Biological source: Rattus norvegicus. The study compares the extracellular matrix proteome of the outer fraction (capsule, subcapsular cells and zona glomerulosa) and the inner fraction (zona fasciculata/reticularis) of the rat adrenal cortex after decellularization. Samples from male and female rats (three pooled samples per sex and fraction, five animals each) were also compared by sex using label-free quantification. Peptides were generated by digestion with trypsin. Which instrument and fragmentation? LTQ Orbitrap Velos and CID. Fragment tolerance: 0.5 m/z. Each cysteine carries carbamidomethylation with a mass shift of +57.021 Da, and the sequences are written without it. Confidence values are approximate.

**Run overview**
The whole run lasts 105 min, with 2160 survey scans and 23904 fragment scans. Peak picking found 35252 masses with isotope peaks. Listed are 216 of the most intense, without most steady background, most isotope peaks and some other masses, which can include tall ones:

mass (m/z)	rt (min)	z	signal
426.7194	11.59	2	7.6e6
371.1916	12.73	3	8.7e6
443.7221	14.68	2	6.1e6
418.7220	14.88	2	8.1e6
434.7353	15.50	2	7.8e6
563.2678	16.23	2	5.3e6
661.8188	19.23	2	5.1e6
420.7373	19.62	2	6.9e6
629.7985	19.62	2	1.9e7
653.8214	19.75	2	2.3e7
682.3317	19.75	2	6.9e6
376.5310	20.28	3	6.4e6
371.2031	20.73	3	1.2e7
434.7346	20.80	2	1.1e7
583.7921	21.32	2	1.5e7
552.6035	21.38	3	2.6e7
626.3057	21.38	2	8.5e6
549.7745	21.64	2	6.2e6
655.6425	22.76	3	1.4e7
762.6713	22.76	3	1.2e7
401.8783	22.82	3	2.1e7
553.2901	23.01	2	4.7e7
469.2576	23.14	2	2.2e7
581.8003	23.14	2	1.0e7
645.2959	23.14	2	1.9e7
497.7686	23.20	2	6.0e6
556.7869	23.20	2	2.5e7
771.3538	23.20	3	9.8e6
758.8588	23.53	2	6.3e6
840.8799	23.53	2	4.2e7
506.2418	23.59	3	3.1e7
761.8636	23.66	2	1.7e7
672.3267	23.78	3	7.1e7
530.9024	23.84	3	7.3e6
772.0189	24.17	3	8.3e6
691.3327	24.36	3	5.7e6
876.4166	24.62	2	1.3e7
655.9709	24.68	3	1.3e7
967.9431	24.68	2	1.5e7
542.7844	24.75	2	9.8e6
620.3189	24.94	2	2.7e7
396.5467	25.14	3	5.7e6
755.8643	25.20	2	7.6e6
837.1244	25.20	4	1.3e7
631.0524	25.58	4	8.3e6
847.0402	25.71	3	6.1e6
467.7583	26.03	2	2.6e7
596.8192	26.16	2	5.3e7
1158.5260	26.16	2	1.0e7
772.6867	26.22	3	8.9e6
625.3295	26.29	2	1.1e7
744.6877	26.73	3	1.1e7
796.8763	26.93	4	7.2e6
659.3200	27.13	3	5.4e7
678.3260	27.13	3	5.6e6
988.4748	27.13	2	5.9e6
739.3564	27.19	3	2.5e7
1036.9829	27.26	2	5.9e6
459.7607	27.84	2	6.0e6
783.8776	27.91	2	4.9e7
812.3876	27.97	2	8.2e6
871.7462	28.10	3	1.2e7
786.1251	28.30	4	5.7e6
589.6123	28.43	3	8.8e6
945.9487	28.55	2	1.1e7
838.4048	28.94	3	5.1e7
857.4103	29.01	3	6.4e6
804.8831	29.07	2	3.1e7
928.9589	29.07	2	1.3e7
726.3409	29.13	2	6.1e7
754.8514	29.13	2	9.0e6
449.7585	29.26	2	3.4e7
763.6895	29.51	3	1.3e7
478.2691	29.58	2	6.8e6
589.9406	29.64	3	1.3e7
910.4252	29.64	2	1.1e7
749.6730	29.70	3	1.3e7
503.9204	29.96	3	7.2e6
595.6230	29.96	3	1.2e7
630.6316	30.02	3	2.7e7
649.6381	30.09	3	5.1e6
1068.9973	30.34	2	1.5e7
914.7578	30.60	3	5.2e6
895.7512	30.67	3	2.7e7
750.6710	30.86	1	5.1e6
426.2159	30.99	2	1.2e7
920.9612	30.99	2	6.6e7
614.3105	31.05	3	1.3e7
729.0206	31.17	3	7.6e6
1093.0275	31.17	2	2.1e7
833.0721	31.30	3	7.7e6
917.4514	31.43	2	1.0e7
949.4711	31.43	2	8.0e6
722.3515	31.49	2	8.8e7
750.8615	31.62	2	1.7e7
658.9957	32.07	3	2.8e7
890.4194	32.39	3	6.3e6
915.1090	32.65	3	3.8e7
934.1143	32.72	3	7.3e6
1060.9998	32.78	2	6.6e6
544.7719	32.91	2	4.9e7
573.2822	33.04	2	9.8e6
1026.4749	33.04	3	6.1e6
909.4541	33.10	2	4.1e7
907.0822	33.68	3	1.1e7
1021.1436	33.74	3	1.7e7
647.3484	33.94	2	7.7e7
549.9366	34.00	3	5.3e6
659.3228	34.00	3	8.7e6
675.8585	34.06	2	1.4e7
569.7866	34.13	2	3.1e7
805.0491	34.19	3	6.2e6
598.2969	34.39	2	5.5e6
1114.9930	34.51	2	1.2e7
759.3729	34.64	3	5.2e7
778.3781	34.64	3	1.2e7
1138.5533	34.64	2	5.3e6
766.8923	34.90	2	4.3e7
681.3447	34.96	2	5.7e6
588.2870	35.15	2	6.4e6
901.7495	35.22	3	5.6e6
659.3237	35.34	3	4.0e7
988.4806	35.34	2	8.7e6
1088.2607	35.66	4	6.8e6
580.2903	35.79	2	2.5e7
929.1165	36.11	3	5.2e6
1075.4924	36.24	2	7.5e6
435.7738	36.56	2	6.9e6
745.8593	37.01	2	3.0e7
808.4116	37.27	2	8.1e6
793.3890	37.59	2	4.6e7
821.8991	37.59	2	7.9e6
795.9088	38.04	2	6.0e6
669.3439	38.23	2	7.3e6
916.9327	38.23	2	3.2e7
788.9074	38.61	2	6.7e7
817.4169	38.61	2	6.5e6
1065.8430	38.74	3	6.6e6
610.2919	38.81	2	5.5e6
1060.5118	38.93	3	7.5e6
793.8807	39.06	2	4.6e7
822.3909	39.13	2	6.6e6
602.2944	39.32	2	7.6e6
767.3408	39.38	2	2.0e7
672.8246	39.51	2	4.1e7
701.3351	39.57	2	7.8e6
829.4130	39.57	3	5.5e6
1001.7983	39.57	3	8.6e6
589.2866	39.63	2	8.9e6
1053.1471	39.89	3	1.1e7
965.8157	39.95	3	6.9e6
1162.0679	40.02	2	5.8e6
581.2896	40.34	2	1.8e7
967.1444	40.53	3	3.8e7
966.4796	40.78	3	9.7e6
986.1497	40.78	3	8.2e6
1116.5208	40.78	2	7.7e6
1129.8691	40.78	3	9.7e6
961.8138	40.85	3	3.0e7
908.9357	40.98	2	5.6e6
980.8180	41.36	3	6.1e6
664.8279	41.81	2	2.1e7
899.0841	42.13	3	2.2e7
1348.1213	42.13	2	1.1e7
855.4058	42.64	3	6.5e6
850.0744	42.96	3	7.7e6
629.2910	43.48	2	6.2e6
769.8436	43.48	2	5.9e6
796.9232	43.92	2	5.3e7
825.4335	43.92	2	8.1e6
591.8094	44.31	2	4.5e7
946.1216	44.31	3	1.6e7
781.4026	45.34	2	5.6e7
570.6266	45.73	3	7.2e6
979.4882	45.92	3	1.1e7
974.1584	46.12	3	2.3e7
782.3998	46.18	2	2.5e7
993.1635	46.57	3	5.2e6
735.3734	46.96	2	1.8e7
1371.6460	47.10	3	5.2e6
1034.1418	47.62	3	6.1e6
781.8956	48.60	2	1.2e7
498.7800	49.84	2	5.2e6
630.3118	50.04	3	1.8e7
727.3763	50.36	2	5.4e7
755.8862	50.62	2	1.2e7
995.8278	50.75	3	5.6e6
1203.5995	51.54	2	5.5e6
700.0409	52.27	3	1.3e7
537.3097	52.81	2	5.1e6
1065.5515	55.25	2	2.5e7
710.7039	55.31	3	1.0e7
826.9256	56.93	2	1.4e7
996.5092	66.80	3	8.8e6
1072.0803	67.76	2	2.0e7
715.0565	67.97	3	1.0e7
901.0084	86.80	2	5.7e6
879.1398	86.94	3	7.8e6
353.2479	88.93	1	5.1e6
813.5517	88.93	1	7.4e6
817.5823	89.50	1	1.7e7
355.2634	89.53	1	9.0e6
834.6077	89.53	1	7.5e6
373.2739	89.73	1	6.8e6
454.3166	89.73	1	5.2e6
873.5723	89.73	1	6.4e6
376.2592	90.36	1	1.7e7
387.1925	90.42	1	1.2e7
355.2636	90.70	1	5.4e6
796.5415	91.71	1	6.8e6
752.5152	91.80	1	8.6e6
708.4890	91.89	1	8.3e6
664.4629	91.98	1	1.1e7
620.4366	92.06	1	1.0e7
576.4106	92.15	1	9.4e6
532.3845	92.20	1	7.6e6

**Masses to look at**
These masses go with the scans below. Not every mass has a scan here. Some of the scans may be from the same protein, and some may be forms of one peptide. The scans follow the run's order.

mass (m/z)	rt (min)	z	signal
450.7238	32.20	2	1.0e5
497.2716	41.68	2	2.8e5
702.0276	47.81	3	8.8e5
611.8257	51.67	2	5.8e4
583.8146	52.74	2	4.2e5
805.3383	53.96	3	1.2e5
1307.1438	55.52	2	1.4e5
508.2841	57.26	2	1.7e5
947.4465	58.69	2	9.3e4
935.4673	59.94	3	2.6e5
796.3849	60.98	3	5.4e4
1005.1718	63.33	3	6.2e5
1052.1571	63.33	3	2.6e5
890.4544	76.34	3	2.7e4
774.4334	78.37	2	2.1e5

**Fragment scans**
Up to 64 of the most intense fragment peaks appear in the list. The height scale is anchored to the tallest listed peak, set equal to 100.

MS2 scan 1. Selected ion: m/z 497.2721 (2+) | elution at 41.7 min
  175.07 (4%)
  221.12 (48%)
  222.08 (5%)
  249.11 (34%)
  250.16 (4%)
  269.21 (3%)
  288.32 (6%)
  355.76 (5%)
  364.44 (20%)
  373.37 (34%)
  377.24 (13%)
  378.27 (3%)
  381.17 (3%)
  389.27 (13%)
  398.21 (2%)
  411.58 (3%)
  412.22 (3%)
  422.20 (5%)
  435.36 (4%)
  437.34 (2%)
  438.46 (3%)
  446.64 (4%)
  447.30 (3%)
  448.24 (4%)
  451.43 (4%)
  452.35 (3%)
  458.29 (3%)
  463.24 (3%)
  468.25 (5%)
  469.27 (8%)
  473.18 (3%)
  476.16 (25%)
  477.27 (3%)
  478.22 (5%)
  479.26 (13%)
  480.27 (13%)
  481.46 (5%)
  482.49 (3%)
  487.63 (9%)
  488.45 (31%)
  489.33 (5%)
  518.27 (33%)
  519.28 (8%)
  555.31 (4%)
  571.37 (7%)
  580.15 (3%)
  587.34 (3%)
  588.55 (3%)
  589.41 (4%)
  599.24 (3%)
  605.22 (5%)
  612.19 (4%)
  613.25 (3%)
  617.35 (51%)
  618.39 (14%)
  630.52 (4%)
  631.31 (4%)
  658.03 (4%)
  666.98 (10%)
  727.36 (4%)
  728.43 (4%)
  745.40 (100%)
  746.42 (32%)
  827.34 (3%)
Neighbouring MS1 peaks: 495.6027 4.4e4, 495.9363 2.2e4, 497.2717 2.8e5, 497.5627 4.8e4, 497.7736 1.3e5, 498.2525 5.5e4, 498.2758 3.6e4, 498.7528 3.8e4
Ion assignments: {"175.07": "y1 +R", "288.32": "y2 +L", "389.27": "y3 +T", "518.27": "y4 +E", "617.35": "y5 +V", "745.40": "y6 +Q", "373.37": "y6++", "249.11": "b2 +TF", "377.24": "b3 +Q", "476.16": "b4 +V", "605.22": "b5 +E", "727.36": "y6-H2O", "364.44": "y6-H2O++", "458.29": "b4-H2O", "587.34": "b5-H2O", "221.12": "a2", "448.24": "a4", "488.45": "p-H2O++", "378.27": "b3 13C", "477.27": "b4 13C", "519.28": "y4 13C", "618.39": "y5 13C", "746.42": "y6 13C"}
Candidate peptides:
1. TFQVETLR, probability 99%

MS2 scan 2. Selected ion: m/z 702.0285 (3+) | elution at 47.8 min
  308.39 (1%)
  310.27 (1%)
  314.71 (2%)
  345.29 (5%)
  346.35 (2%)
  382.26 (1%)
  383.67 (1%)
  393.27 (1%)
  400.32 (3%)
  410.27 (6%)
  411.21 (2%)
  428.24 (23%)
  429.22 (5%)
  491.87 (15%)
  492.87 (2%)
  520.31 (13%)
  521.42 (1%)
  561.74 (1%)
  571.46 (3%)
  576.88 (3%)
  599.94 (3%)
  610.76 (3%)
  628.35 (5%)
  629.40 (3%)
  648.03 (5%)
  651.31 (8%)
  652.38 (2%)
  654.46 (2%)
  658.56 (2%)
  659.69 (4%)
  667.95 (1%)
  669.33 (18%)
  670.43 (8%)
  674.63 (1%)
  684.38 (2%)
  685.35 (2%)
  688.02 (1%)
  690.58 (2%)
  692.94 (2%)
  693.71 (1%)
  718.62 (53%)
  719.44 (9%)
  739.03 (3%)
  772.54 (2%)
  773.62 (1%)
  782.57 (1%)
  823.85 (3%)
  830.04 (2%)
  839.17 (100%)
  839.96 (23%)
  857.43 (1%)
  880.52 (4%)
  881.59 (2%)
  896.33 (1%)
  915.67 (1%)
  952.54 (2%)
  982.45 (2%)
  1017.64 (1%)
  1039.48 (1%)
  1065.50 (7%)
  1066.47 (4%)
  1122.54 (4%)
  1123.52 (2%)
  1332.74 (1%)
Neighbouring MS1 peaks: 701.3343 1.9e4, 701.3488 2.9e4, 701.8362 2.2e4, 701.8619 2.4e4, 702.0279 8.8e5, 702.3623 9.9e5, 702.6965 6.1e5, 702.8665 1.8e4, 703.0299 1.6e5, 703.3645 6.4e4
Ion assignments: {"345.29": "y3 +P[Oxidation]GR", "628.35": "y6 +P[Oxidation]GI", "314.71": "y6++", "491.87": "y10++", "1039.48": "y11 +G", "520.31": "y11++", "576.88": "y12++ +I", "718.62": "y15++ +P[Oxidation]GL", "839.17": "y18++ +P[Oxidation]GA", "428.24": "b5", "669.33": "b8 +P[Oxidation]GA", "952.54": "b11 +P[Oxidation]GL", "1065.50": "b12 +I", "1122.54": "b13 +G", "739.03": "b17++", "823.85": "b19++ +P[Oxidation]G", "880.52": "b20++ +I", "410.27": "b5-H2O", "651.31": "b8-H2O", "400.32": "a5", "411.21": "b5-H2O 13C", "429.22": "b5 13C", "629.40": "y6 13C", "652.38": "b8-H2O 13C", "670.43": "b8 13C", "1066.47": "b12 13C", "1123.52": "b13 13C"}
Candidate peptides:
1. GSP[Oxidation]GLP[Oxidation]GAP[Oxidation]GLIGPP[Oxidation]GSP[Oxidation]GIP[Oxidation]GR, probability 60%
2. other, probability 40%

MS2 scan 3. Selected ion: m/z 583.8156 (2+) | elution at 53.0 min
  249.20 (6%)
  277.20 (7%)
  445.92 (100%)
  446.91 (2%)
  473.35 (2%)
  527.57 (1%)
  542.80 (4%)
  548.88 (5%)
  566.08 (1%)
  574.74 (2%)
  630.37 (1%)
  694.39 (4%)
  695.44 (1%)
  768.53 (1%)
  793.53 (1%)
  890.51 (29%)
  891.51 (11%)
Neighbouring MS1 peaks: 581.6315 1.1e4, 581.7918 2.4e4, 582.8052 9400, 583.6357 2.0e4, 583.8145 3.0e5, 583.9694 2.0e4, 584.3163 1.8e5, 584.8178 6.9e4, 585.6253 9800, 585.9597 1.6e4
Ion assignments: {"694.39": "y6", "890.51": "y8 +PV", "445.92": "y8++", "277.20": "b2 +LY", "473.35": "b4 +PV", "249.20": "a2", "574.74": "p-H2O++", "695.44": "y6 13C", "891.51": "y8 13C"}
Candidate peptides:
1. LYPVGSFVER, probability 90%

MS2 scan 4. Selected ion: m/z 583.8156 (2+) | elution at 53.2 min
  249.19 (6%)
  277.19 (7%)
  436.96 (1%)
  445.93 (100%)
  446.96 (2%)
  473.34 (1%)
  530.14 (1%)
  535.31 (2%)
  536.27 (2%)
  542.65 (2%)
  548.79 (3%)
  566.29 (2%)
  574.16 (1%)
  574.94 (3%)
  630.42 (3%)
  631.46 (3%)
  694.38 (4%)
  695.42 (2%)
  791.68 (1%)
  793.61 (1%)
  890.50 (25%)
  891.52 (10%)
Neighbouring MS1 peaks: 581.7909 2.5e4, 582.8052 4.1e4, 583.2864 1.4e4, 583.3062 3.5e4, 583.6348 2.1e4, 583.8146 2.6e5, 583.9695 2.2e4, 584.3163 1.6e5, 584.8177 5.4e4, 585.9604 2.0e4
Same precursor as scan 3 and at about the same time. Shared peaks include scan 3's b2, b4, y6, y8 and y8++.
Ion assignments: {"694.38": "y6", "890.50": "y8 +PV", "445.93": "y8++", "277.19": "b2 +LY", "473.34": "b4 +PV", "249.19": "a2", "574.94": "p-H2O++", "695.42": "y6 13C", "891.52": "y8 13C"}
Candidate peptides:
1. LYPVGSFVER, probability 90%

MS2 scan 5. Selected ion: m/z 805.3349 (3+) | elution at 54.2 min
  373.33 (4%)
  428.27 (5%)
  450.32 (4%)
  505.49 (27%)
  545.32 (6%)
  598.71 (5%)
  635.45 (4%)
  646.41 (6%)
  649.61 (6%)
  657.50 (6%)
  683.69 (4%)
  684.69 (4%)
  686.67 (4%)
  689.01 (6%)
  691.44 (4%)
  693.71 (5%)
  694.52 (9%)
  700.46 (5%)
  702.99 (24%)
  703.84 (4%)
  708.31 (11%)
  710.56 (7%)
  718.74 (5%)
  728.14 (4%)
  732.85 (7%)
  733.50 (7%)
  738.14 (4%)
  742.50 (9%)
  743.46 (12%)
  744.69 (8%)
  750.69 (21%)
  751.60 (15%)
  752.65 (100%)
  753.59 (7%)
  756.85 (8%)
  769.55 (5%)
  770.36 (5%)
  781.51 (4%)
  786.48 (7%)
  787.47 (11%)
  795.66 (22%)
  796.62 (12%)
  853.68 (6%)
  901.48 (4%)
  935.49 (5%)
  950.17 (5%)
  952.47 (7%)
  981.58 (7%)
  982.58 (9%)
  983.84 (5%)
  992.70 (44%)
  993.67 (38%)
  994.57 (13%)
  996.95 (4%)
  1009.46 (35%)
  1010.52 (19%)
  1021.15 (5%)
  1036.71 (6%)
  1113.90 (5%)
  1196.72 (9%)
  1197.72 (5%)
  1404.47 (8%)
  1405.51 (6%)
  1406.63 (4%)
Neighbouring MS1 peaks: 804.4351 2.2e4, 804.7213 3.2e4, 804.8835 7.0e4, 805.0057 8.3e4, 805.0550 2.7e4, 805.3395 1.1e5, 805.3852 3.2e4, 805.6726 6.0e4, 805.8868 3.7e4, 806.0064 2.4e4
Ion assignments: {"373.33": "y3 +PTR", "545.32": "y5 +GD", "708.31": "y6 +Y", "1009.46": "y9 +PGF", "505.49": "y9++", "702.99": "b12++", "935.49": "b16++", "694.52": "b12-H2O++", "1010.52": "y9 13C"}
Candidate peptides:
1. DHTGGPYCN[Deamidated]ECLPGFYGDPTR, probability 70%
2. DHTGGPYCNECLPGFYGDPTR via the M+1 peak, probability 10%
3. other, probability 20%
The extra dalton could be deamidation or an isotope peak.

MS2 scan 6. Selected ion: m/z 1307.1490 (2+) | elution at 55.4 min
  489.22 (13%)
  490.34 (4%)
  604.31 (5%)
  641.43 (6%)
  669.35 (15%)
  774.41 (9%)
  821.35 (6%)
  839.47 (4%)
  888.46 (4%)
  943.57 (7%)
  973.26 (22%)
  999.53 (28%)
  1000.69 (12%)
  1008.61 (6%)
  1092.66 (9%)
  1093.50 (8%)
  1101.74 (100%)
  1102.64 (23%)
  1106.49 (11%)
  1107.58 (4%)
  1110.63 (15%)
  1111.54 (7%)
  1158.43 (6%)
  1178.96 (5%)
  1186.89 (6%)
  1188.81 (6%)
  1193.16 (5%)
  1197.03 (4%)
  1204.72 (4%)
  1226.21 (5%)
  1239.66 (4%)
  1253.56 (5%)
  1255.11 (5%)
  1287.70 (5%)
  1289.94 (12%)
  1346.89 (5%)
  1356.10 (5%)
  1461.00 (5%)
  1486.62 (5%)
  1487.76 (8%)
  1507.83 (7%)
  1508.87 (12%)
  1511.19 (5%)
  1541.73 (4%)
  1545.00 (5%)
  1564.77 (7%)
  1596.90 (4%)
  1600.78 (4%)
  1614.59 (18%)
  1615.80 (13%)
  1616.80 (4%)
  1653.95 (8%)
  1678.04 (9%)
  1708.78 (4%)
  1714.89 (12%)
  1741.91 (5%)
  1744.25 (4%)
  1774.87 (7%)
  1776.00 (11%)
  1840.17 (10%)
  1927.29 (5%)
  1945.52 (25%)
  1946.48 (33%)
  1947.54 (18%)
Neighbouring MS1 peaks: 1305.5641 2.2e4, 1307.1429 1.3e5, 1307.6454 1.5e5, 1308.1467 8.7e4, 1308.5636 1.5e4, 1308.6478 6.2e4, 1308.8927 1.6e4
Ion assignments: {"489.22": "y5", "604.31": "y6 +D", "774.41": "y8 +GL", "999.53": "y11 +GPA", "1507.83": "y16", "1564.77": "y17 +G", "1678.04": "y18 +P[Oxidation]", "1774.87": "y19 +P", "973.26": "y21++ +P[Oxidation]G", "1101.74": "y24++ +P[Oxidation]GS", "669.35": "b8", "1106.49": "b13", "1486.62": "b17", "1110.63": "y12-NH3", "1092.66": "y24-H2O++", "821.35": "b10-H2O", "1596.90": "b18-H2O", "1653.95": "b19-H2O", "641.43": "a8", "490.34": "y5 13C", "1000.69": "y11 13C", "1107.58": "b13 13C", "1111.54": "y12-NH3 13C"}
Candidate peptides:
1. GPSGLP[Oxidation]GSP[Oxidation]GPP[Oxidation]GPP[Oxidation]GIQGPAGLDGLDGK, probability 35%
2. other, probability 65%

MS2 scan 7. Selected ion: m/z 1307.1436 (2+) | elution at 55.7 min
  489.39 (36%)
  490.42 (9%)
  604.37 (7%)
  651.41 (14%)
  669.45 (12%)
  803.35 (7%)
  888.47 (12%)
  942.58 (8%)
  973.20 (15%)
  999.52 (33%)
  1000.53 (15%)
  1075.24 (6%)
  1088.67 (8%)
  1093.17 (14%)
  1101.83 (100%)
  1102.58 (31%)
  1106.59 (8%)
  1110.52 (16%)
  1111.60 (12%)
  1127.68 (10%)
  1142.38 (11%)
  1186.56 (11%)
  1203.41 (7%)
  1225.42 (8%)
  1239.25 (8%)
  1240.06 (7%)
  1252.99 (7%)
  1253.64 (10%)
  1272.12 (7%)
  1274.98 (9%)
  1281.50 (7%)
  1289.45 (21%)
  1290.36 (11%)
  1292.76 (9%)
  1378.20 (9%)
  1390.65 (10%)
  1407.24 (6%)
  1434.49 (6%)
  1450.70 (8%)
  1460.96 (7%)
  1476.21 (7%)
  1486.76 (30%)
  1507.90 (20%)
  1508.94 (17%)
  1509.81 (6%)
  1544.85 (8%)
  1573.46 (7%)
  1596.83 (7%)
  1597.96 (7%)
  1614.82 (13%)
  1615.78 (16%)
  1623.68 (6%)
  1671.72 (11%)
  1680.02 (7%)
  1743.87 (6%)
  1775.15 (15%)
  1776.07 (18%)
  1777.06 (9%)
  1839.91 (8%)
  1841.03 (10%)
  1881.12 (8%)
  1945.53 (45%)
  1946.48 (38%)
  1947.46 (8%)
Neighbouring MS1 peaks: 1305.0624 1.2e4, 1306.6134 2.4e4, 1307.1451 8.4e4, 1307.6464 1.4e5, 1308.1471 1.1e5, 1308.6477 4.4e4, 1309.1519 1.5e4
Ion assignments: {"489.39": "y5", "604.37": "y6 +D", "942.58": "y10", "999.52": "y11 +G", "1127.68": "y12 +Q", "1507.90": "y16", "1775.15": "y19 +PP[Oxidation]G", "973.20": "y21++ +P[Oxidation]G", "1101.83": "y24++ +P[Oxidation]GS", "669.45": "b8", "1106.59": "b13", "1203.41": "b14 +P", "1486.76": "b17 +P[Oxidation]GI", "1614.82": "b18 +Q", "1671.72": "b19 +G", "1839.91": "b21 +PA", "1110.52": "y12-NH3", "651.41": "b8-H2O", "1088.67": "b13-H2O", "1596.83": "b18-H2O", "1186.56": "y26++ or b14-NH3", "490.42": "y5 13C", "1000.53": "y11 13C", "1111.60": "y12-NH3 13C", "1508.94": "y16 13C", "1615.78": "b18 13C", "1776.07": "y19 13C", "1841.03": "b21 13C"}
Candidate peptides:
1. GPSGLP[Oxidation]GSP[Oxidation]GPP[Oxidation]GPP[Oxidation]GIQGPAGLDGLDGK, probability 35%
2. other, probability 65%

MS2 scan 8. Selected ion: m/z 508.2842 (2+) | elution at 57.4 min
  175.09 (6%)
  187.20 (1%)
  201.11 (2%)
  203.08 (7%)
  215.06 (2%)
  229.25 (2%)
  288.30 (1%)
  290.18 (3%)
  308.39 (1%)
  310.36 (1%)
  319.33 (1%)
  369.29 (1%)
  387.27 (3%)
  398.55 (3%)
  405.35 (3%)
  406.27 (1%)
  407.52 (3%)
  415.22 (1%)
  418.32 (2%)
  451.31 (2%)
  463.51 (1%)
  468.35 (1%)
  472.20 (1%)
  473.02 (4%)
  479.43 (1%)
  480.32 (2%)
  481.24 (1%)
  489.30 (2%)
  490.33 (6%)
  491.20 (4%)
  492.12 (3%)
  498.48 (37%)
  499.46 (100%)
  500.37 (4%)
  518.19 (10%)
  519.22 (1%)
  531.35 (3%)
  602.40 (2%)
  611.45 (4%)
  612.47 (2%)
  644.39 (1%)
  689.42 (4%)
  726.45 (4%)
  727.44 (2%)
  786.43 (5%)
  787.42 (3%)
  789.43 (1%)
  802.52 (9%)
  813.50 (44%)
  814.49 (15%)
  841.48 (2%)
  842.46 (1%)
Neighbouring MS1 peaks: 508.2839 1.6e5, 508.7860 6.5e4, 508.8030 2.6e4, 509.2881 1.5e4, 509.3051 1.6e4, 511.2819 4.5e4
Ion assignments: {"498.48": "y4", "611.45": "y5 +L", "726.45": "y6 +D", "813.50": "y7 +S", "473.02": "y8++ +M", "203.08": "b2 +AM", "290.18": "b3 +S", "518.19": "b5 +DL", "387.27": "b4-H2O", "490.33": "a5", "499.46": "p-H2O++", "519.22": "b5 13C", "612.47": "y5 13C", "727.44": "y6 13C", "814.49": "y7 13C"}
Candidate peptides:
1. AMSDLPLLR, probability 98%

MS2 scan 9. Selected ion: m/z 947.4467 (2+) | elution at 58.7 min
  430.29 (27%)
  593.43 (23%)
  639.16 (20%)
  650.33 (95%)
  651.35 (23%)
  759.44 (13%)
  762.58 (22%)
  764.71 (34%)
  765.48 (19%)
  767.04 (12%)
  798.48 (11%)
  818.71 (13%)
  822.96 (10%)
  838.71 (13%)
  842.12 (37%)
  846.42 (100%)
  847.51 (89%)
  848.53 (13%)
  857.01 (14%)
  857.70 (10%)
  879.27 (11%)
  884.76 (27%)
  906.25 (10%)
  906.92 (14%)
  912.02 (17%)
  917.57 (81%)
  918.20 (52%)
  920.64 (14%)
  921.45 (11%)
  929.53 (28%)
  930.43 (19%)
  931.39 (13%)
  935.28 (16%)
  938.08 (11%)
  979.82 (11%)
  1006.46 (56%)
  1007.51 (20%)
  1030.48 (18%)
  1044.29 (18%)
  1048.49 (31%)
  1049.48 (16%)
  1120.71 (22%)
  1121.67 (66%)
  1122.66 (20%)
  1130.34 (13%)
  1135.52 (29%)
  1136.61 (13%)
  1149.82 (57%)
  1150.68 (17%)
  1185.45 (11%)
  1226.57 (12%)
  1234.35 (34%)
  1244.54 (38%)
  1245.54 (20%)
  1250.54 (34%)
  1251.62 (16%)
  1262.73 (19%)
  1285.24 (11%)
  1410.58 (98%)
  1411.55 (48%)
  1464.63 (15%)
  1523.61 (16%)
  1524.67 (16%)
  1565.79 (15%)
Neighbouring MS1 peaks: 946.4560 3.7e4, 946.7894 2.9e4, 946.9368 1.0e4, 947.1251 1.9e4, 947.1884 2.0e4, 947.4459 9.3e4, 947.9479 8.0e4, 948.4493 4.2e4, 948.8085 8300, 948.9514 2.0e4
Ion assignments: {"430.29": "y4", "593.43": "y5 +Y", "650.33": "y6 +G", "846.42": "y8 +PV", "1006.46": "y9 +C", "1135.52": "y10 +E", "1250.54": "y11 +D", "1410.58": "y12 +C", "1523.61": "y13 +I", "762.58": "y13++", "759.44": "b7", "1048.49": "b9 +EC", "1244.54": "b11 +PV", "1464.63": "b13 +GY", "1565.79": "b14 +T", "1030.48": "b9-H2O", "1226.57": "b11-H2O", "651.35": "y6 13C", "1007.51": "y9 13C", "1049.48": "b9 13C", "1136.61": "y10 13C", "1245.54": "b11 13C", "1251.62": "y11 13C", "1411.55": "y12 13C", "1524.67": "y13 13C"}
Candidate peptides:
1. SLGLICDECPVGYTGPR, probability 99%

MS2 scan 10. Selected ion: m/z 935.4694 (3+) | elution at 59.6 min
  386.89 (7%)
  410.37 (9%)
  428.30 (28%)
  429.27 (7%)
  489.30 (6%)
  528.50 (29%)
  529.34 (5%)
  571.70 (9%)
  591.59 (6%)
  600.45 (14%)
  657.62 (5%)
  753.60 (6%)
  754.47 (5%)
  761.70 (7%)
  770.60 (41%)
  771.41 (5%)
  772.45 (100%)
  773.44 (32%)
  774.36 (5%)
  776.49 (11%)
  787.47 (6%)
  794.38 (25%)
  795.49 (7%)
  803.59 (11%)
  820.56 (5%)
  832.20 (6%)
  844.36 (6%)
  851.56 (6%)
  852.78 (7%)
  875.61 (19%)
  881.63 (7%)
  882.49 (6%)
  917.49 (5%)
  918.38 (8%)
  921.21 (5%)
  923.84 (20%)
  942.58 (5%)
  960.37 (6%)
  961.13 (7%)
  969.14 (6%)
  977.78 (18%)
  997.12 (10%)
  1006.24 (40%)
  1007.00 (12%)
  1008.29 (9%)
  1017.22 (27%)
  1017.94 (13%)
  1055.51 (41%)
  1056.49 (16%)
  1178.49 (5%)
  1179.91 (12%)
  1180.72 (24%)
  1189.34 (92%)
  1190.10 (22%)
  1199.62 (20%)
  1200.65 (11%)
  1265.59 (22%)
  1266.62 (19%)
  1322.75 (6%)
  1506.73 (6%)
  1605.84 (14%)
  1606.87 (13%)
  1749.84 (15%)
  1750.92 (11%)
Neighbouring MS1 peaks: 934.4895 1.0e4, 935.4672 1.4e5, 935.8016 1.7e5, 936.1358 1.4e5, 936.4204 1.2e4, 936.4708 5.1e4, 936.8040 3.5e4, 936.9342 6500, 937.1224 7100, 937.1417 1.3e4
Ion assignments: {"489.30": "y4", "772.45": "y7 +P[Oxidation]GL", "386.89": "y7++", "942.58": "y9 +GL", "1055.51": "y10 +P[Oxidation]", "528.50": "y10++", "571.70": "y11++ +S", "1199.62": "y12 +G", "600.45": "y12++", "770.60": "y16++", "977.78": "y20++", "1006.24": "y21++ +G", "1189.34": "y25++", "428.30": "b5", "794.38": "b9", "851.56": "b10 +G", "1265.59": "b14", "1506.73": "b17 +P[Oxidation]GA", "1605.84": "b18 +V", "803.59": "b18++", "832.20": "b19++ +G", "1749.84": "b20 +S", "875.61": "b20++", "960.37": "b22++ +P[Oxidation]G", "1017.22": "b23++ +L", "997.12": "y21-H2O++", "776.49": "b9-H2O", "1008.29": "b23-H2O++", "429.27": "b5 13C", "773.44": "y7 13C", "795.49": "b9 13C", "1056.49": "y10 13C", "1200.65": "y12 13C", "1266.62": "b14 13C", "1606.87": "b18 13C", "1750.92": "b20 13C"}
Candidate peptides:
1. GSP[Oxidation]GLP[Oxidation]GPVGPP[Oxidation]GFP[Oxidation]GAVGSP[Oxidation]GLP[Oxidation]GLQGER, probability 30%
2. GSP[Oxidation]GLP[Oxidation]GPVGP[Oxidation]PGFP[Oxidation]GAVGSP[Oxidation]GLP[Oxidation]GLQGER, probability 5%
3. other, probability 65%
The doubt is over which residue is modified.

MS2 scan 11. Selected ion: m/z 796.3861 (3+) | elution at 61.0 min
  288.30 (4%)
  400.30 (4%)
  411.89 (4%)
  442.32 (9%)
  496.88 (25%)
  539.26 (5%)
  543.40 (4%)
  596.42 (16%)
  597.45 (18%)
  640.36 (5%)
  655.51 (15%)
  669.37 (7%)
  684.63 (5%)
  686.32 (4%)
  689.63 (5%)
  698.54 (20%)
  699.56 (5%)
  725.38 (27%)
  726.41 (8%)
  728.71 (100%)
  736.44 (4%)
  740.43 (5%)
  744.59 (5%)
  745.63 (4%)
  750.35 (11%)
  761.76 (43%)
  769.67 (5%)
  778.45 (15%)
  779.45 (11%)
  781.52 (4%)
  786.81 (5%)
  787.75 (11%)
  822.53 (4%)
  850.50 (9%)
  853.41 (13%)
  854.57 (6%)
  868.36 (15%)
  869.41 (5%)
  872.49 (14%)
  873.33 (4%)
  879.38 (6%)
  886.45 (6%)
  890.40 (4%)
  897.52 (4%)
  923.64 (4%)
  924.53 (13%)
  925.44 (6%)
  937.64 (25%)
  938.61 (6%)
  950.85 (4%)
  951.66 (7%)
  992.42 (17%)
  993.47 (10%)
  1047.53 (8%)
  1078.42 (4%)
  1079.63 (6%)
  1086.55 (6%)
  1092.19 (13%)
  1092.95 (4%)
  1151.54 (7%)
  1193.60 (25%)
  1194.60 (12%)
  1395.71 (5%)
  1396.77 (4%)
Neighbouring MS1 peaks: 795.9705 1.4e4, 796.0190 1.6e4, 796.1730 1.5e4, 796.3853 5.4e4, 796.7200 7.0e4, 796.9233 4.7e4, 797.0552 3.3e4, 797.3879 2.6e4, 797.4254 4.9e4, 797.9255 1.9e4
Ion assignments: {"442.32": "y4", "539.26": "y5 +P", "725.38": "y7 +EG", "822.53": "y8 +P", "411.89": "y8++", "879.38": "y9 +G", "992.42": "y10 +P[Oxidation]", "496.88": "y10++", "655.51": "y13++ +P[Oxidation]GF", "740.43": "y15++ +GL", "1092.19": "y22++", "728.71": "y22+++", "1078.42": "b11", "1395.71": "b14 +P[Oxidation]GF", "698.54": "b14++", "640.36": "b7-H2O", "890.40": "b9-H2O", "596.42": "y6 or b12++", "726.41": "y7 13C", "993.47": "y10 13C", "1396.77": "b14 13C"}
Candidate peptides:
1. GFPGLEGHP[Oxidation]GLP[Oxidation]GFP[Oxidation]GPEGPP[Oxidation]GPR, probability 45%
2. GFP[Oxidation]GLEGHPGLP[Oxidation]GFP[Oxidation]GPEGPP[Oxidation]GPR, probability 20%
3. GFPGLEGHP[Oxidation]GLP[Oxidation]GFP[Oxidation]GPEGPPGP[Oxidation]R, probability 5%
4. other, probability 30%
The doubt is over which residue is modified.

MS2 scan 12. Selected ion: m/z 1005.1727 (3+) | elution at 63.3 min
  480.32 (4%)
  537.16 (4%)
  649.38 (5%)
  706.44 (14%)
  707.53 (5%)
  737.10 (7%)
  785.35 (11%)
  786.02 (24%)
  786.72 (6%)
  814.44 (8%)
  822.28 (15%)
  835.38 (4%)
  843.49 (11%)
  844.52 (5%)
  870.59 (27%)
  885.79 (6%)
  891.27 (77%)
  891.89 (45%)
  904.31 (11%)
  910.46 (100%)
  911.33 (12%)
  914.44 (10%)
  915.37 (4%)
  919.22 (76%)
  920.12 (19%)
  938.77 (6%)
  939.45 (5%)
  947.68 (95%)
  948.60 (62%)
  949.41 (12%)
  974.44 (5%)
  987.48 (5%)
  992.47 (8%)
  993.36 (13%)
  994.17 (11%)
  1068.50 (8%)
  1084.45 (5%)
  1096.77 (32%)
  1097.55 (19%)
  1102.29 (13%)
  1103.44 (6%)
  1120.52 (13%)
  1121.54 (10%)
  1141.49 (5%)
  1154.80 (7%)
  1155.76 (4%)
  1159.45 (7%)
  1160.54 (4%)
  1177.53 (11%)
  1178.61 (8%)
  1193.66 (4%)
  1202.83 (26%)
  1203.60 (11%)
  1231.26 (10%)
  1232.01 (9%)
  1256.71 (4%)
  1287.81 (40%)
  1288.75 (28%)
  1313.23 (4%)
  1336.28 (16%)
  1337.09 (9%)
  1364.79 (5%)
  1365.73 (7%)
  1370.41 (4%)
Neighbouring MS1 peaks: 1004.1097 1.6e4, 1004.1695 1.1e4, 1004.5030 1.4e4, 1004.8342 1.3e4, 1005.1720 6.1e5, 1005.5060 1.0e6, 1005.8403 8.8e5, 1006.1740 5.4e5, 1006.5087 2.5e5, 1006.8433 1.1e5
Ion assignments: {"649.38": "y5", "706.44": "y6 +G", "843.49": "y7 +H", "914.44": "y8 +A", "785.35": "y15++", "870.59": "y17++ +P[Oxidation]G", "919.22": "y18++ +P", "947.68": "y19++ +G", "1068.50": "y21++ +LQ", "1096.77": "y22++ +G", "1202.83": "y24++ +PD", "1231.26": "y25++ +G", "1287.81": "y26++ +P[Oxidation]", "1336.28": "y27++ +P", "891.27": "y27+++", "1364.79": "y28++ +G", "910.46": "y28+++", "822.28": "b9", "992.47": "b11 +GL", "1120.52": "b12 +Q", "1177.53": "b13 +G", "1313.23": "b28++", "1193.66": "y24-H2O++", "974.44": "b11-H2O", "1159.45": "b13-H2O", "707.53": "y6 13C", "844.52": "y7 13C", "915.37": "y8 13C", "1121.54": "b12 13C", "1178.61": "b13 13C"}
Candidate peptides:
1. GLDGPP[Oxidation]GPDGLQGPP[Oxidation]GPP[Oxidation]GTTSVAHGFLITR, probability 70%
2. other, probability 30%

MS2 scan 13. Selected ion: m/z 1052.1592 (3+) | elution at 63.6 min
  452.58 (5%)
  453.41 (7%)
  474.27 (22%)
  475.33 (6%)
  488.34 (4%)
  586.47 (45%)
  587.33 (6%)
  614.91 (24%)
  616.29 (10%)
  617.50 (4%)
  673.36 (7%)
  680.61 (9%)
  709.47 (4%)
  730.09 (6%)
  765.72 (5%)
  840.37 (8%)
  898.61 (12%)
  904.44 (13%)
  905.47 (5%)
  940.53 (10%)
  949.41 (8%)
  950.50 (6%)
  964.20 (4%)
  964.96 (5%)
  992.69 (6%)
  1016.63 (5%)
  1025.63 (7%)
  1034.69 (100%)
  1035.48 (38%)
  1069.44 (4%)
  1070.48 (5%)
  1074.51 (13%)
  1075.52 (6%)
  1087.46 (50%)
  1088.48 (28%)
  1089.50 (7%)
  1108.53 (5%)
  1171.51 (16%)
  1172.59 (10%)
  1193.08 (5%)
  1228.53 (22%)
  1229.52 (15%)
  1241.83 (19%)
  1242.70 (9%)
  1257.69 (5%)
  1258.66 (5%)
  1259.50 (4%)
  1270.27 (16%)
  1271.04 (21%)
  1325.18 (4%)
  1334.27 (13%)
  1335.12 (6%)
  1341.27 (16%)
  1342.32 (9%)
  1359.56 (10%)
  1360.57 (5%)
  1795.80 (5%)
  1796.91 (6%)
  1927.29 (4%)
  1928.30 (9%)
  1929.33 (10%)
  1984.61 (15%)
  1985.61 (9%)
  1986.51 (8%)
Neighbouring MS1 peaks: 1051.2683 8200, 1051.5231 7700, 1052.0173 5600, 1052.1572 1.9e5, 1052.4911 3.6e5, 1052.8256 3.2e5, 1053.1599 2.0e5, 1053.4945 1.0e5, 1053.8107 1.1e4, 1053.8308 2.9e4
Ion assignments: {"474.27": "y4", "1074.51": "y10", "1171.51": "y11 +P", "586.47": "y11++", "1228.53": "y12 +G", "614.91": "y12++", "1359.56": "y13 +M", "680.61": "y13++", "949.41": "y19++", "1034.69": "y21++ +P[Oxidation]G", "1193.08": "y24++ +P[Oxidation]GF", "1241.83": "y25++ +P", "1270.27": "y26++ +G", "1334.27": "y27++ +Q", "488.34": "b5", "616.29": "b6 +Q", "673.36": "b7 +G", "1087.46": "b11", "1257.69": "b13 +P[Oxidation]G", "1795.80": "b19", "898.61": "b19++", "964.20": "b20++ +M", "992.69": "b21++ +G", "1341.27": "b28++", "1025.63": "y21-H2O++", "1325.18": "y27-H2O++", "1069.44": "b11-H2O", "1070.48": "b11-NH3", "940.53": "b10 or y19-H2O++", "475.33": "y4 13C", "1075.52": "y10 13C", "1088.48": "b11 13C", "1229.52": "y12 13C", "1258.66": "b13 13C", "1360.57": "y13 13C", "1796.91": "b19 13C"}
Candidate peptides:
1. GFP[Oxidation]GIQGPP[Oxidation]GFP[Oxidation]GPP[Oxidation]GTAVMGPPGP[Oxidation]P[Oxidation]GYP[Oxidation]GER, probability 35%
2. other, probability 65%

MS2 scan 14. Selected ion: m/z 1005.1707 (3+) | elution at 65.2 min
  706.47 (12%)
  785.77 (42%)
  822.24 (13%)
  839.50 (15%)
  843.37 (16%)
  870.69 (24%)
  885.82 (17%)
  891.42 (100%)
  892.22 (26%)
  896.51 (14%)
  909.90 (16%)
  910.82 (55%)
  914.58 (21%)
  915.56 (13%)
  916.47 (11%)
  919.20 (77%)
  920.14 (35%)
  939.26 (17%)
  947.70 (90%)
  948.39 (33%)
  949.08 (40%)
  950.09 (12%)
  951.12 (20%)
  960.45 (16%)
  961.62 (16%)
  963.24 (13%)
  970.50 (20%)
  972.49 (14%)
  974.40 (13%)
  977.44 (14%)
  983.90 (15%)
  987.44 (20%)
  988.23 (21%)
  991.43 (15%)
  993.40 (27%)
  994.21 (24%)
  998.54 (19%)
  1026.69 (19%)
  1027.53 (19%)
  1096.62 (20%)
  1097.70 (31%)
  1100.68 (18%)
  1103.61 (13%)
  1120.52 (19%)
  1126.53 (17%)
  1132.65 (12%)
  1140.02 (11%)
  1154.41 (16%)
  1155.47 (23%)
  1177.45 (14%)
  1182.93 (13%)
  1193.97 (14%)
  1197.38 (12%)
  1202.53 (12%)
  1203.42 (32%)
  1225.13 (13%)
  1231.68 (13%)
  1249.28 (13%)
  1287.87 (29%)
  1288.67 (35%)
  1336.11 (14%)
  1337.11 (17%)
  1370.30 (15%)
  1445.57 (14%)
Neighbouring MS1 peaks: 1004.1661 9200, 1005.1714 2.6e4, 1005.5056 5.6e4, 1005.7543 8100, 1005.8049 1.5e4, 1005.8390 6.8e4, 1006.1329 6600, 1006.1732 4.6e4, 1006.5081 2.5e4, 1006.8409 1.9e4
Ion assignments: {"706.47": "y6", "843.37": "y7 +H", "914.58": "y8 +A", "1100.68": "y10 +SV", "785.77": "y15++", "870.69": "y17++ +P[Oxidation]G", "919.20": "y18++ +P", "947.70": "y19++ +G", "1096.62": "y22++ +GLQ", "1202.53": "y24++ +PD", "1287.87": "y26++ +P[Oxidation]G", "1336.11": "y27++ +P", "891.42": "y27+++", "822.24": "b9", "1120.52": "b12 +GLQ", "1177.45": "b13 +G", "896.51": "y8-H2O", "974.40": "b11-H2O", "948.39": "b21-H2O++ or y29+++", "1154.41": "y23++ or b25++", "915.56": "y8 13C"}
Candidate peptides:
1. GLDGPP[Oxidation]GPDGLQGPP[Oxidation]GPP[Oxidation]GTTSVAHGFLITR, probability 35%
2. other, probability 65%

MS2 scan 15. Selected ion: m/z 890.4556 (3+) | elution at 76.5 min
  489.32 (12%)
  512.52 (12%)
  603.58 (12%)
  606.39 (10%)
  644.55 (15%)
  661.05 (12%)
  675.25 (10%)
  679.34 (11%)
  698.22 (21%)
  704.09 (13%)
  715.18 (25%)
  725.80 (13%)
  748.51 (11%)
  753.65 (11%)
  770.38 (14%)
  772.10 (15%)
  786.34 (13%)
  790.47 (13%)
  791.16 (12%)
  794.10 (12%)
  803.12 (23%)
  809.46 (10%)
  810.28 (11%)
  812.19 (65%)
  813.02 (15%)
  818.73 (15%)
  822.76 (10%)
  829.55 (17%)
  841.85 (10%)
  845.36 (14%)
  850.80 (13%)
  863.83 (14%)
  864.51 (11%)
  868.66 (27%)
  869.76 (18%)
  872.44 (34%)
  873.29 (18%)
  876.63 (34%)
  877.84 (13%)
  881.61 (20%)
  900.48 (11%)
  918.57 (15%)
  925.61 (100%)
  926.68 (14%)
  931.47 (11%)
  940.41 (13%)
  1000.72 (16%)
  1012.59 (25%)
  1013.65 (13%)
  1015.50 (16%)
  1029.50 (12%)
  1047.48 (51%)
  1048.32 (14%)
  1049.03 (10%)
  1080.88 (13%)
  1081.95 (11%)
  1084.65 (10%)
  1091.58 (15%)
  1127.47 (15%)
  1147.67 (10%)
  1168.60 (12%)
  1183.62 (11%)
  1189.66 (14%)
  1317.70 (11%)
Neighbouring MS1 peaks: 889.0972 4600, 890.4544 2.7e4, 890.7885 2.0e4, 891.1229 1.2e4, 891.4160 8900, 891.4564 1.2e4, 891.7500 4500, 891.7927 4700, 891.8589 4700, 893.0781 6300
Ion assignments: {"644.55": "y5", "925.61": "y8 +PLA", "1012.59": "y9 +S", "812.19": "y16++", "876.63": "y17++ +E", "790.47": "b7", "918.57": "b9 +GA", "1047.48": "b10 +E", "794.10": "b16++", "900.48": "b9-H2O", "1029.50": "b10-H2O", "715.18": "b14++ or y6", "829.55": "b17++ or b8-H2O", "1183.62": "b24++ or b12-H2O", "926.68": "y8 13C", "1048.32": "b10 13C"}
Candidate peptides:
1. ISEISMEGAEPGQVSAASPLANLIER, probability 90%

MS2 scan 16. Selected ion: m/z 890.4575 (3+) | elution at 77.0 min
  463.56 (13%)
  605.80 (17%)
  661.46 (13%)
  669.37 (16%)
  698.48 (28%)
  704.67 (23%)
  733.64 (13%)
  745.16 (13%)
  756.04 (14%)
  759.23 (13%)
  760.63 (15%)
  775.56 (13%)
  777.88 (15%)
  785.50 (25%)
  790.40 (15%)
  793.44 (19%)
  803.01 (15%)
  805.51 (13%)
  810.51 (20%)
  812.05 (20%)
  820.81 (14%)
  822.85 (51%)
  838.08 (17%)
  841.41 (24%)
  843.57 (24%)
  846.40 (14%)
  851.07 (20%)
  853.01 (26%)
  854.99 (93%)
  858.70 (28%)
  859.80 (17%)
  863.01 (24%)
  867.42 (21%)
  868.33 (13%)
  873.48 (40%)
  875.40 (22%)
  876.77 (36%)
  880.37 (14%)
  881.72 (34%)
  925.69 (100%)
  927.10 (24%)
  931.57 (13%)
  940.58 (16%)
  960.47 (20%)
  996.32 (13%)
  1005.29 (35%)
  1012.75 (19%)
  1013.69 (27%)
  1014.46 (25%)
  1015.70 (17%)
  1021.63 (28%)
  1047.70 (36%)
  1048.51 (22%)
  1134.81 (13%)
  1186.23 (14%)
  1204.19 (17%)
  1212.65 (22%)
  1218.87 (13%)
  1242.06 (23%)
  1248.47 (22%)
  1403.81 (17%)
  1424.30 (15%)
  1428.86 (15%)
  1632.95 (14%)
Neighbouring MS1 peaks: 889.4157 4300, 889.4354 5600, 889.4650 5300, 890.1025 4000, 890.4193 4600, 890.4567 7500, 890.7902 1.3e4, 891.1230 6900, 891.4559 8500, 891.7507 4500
The same precursor as scan 15. The peaks in common include scan 15's b7, b10, y8, y9, y16++ and y17++.
Ion assignments: {"925.69": "y8", "463.56": "y8++", "1012.75": "y9 +S", "1242.06": "y12 +SAA", "812.05": "y16++", "876.77": "y17++ +E", "940.58": "y19++ +GA", "1005.29": "y20++ +E", "661.46": "b6", "790.40": "b7 +E", "1047.70": "b10 +GAE", "1428.86": "b14", "1013.69": "b21++", "1248.47": "b25++", "698.48": "y6-NH3", "1048.51": "b10 13C"}
Candidate peptides:
1. ISEISMEGAEPGQVSAASPLANLIER, probability 90%

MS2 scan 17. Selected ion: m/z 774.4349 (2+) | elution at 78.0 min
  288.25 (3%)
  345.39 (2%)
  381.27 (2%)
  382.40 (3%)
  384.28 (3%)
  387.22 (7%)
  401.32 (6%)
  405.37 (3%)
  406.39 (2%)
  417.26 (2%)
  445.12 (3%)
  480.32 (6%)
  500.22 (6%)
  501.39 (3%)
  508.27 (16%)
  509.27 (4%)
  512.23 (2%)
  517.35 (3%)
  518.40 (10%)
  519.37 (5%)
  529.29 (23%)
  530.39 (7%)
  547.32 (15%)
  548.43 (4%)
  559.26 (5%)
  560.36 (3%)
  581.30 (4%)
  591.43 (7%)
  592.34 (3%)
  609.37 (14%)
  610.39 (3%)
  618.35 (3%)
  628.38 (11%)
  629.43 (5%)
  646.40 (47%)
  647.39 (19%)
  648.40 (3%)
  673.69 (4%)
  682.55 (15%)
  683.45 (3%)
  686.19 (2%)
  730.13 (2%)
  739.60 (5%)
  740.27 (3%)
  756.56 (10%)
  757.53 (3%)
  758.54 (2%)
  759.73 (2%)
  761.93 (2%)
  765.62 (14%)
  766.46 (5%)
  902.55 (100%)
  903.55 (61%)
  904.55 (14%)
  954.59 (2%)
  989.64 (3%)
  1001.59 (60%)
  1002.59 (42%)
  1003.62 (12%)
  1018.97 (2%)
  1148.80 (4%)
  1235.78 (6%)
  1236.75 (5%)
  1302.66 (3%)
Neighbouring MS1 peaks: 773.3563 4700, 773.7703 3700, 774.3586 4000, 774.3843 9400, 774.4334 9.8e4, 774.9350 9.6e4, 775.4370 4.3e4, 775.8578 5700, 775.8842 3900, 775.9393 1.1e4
Ion assignments: {"345.39": "y3 +VAR", "559.26": "y5 +DV", "902.55": "y8 +PFV", "1001.59": "y9 +V", "1148.80": "y10 +F", "1235.78": "y11 +S", "682.55": "y12++ +Q", "547.32": "b5", "646.40": "b6 +V", "989.64": "b9 +PFV", "1302.66": "b12 +DVV", "609.37": "y11-H2O++", "529.29": "b5-H2O", "628.38": "b6-H2O", "765.62": "p-H2O++", "548.43": "b5 13C", "647.39": "b6 13C", "903.55": "y8 13C", "1002.59": "y9 13C", "1236.75": "y11 13C"}
Candidate peptides:
1. AIQSFVPFVDVVAR, probability 99%

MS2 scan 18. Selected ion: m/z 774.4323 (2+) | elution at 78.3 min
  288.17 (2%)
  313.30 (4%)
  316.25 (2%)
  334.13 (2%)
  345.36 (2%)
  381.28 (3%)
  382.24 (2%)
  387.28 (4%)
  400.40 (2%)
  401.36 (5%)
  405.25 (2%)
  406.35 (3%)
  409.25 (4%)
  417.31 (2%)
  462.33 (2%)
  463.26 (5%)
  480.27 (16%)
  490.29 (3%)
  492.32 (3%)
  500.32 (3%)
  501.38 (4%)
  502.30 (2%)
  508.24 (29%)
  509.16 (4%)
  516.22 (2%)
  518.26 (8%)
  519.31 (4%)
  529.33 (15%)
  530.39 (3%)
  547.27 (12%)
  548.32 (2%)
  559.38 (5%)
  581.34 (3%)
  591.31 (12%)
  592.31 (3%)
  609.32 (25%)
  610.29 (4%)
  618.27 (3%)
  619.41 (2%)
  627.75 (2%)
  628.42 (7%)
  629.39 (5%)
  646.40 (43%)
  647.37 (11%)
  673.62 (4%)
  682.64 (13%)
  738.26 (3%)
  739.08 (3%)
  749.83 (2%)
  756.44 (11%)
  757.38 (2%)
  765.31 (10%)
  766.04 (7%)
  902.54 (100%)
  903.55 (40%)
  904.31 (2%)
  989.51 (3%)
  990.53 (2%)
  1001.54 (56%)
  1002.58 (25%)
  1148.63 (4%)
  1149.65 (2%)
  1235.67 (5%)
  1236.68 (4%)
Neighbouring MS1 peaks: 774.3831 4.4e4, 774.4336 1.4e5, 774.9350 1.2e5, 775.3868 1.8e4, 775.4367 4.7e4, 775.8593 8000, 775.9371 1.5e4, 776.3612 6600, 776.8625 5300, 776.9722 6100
The same precursor as scan 17 and at about the same time. Recurring here: scan 17's b6, b9, y5, y8, y9, y10, y11 and y12++.
Ion assignments: {"559.38": "y5", "902.54": "y8 +PFV", "1001.54": "y9 +V", "501.38": "y9++", "1148.63": "y10 +F", "1235.67": "y11 +S", "682.64": "y12++ +Q", "313.30": "b3 +AIQ", "547.27": "b5 +SF", "646.40": "b6 +V", "989.51": "b9 +PFV", "609.32": "y11-H2O++", "529.33": "b5-H2O", "628.42": "b6-H2O", "765.31": "p-H2O++", "548.32": "b5 13C", "647.37": "b6 13C", "903.55": "y8 13C", "990.53": "b9 13C", "1002.58": "y9 13C", "1149.65": "y10 13C", "1236.68": "y11 13C"}
Candidate peptides:
1. AIQSFVPFVDVVAR, probability 99%

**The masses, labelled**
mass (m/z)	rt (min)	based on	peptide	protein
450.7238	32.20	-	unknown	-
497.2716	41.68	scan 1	TFQVETLR	Cyp11b1 (or a close relative)
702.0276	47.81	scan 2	GSP[Oxidation]GLP[Oxidation]GAP[Oxidation]GLIGPP[Oxidation]GSP[Oxidation]GIP[Oxidation]GR (uncertain)	Col4a5, if the peptide is right
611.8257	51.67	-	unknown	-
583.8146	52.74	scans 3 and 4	LYPVGSFVER	Cyp11b1
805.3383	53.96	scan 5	DHTGGPYCN[Deamidated]ECLPGFYGDPTR (uncertain)	Lama2, if the peptide is right
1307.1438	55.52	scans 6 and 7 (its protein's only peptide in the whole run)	GPSGLP[Oxidation]GSP[Oxidation]GPP[Oxidation]GPP[Oxidation]GIQGPAGLDGLDGK (only a guess)	Col16a1, if the peptide is right (rests on one peptide)
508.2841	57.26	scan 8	AMSDLPLLR	Cyp11b1 (or a close relative)
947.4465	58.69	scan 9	SLGLICDECPVGYTGPR	Lama2
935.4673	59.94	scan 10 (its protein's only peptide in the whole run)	GSP[Oxidation]GLP[Oxidation]GPVGPP[Oxidation]GFP[Oxidation]GAVGSP[Oxidation]GLP[Oxidation]GLQGER (only a guess)	Col16a1, if the peptide is right (rests on one peptide)
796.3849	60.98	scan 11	GFPGLEGHP[Oxidation]GLP[Oxidation]GFP[Oxidation]GPEGPP[Oxidation]GPR (only a guess)	Col4a5, if the peptide is right
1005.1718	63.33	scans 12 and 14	GLDGPP[Oxidation]GPDGLQGPP[Oxidation]GPP[Oxidation]GTTSVAHGFLITR (uncertain)	Col4a5, if the peptide is right
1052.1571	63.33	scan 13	GFP[Oxidation]GIQGPP[Oxidation]GFP[Oxidation]GPP[Oxidation]GTAVMGPPGP[Oxidation]P[Oxidation]GYP[Oxidation]GER (only a guess)	Col4a5, if the peptide is right
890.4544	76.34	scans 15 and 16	ISEISMEGAEPGQVSAASPLANLIER	Lama2
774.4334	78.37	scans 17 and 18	AIQSFVPFVDVVAR	Cyp11b1

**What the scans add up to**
- Scans 1, 3, 4, 8, 17 and 18: 4 peptides of Cytochrome P450 11B1, mitochondrial (Cyp11b1, P15393). These scans cover residues 153-166, 357-365, 374-383 and 466-473 of its 499 residues. 2 of the peptides could also come from a close relative.
- Scans 9, 15 and 16: 2 peptides of Laminin subunit alpha 2 (Lama2, A0A8I5ZPP7). These scans cover residues 914-930 and 1441-1466 of its 3203 residues. Scan 5 may belong here too.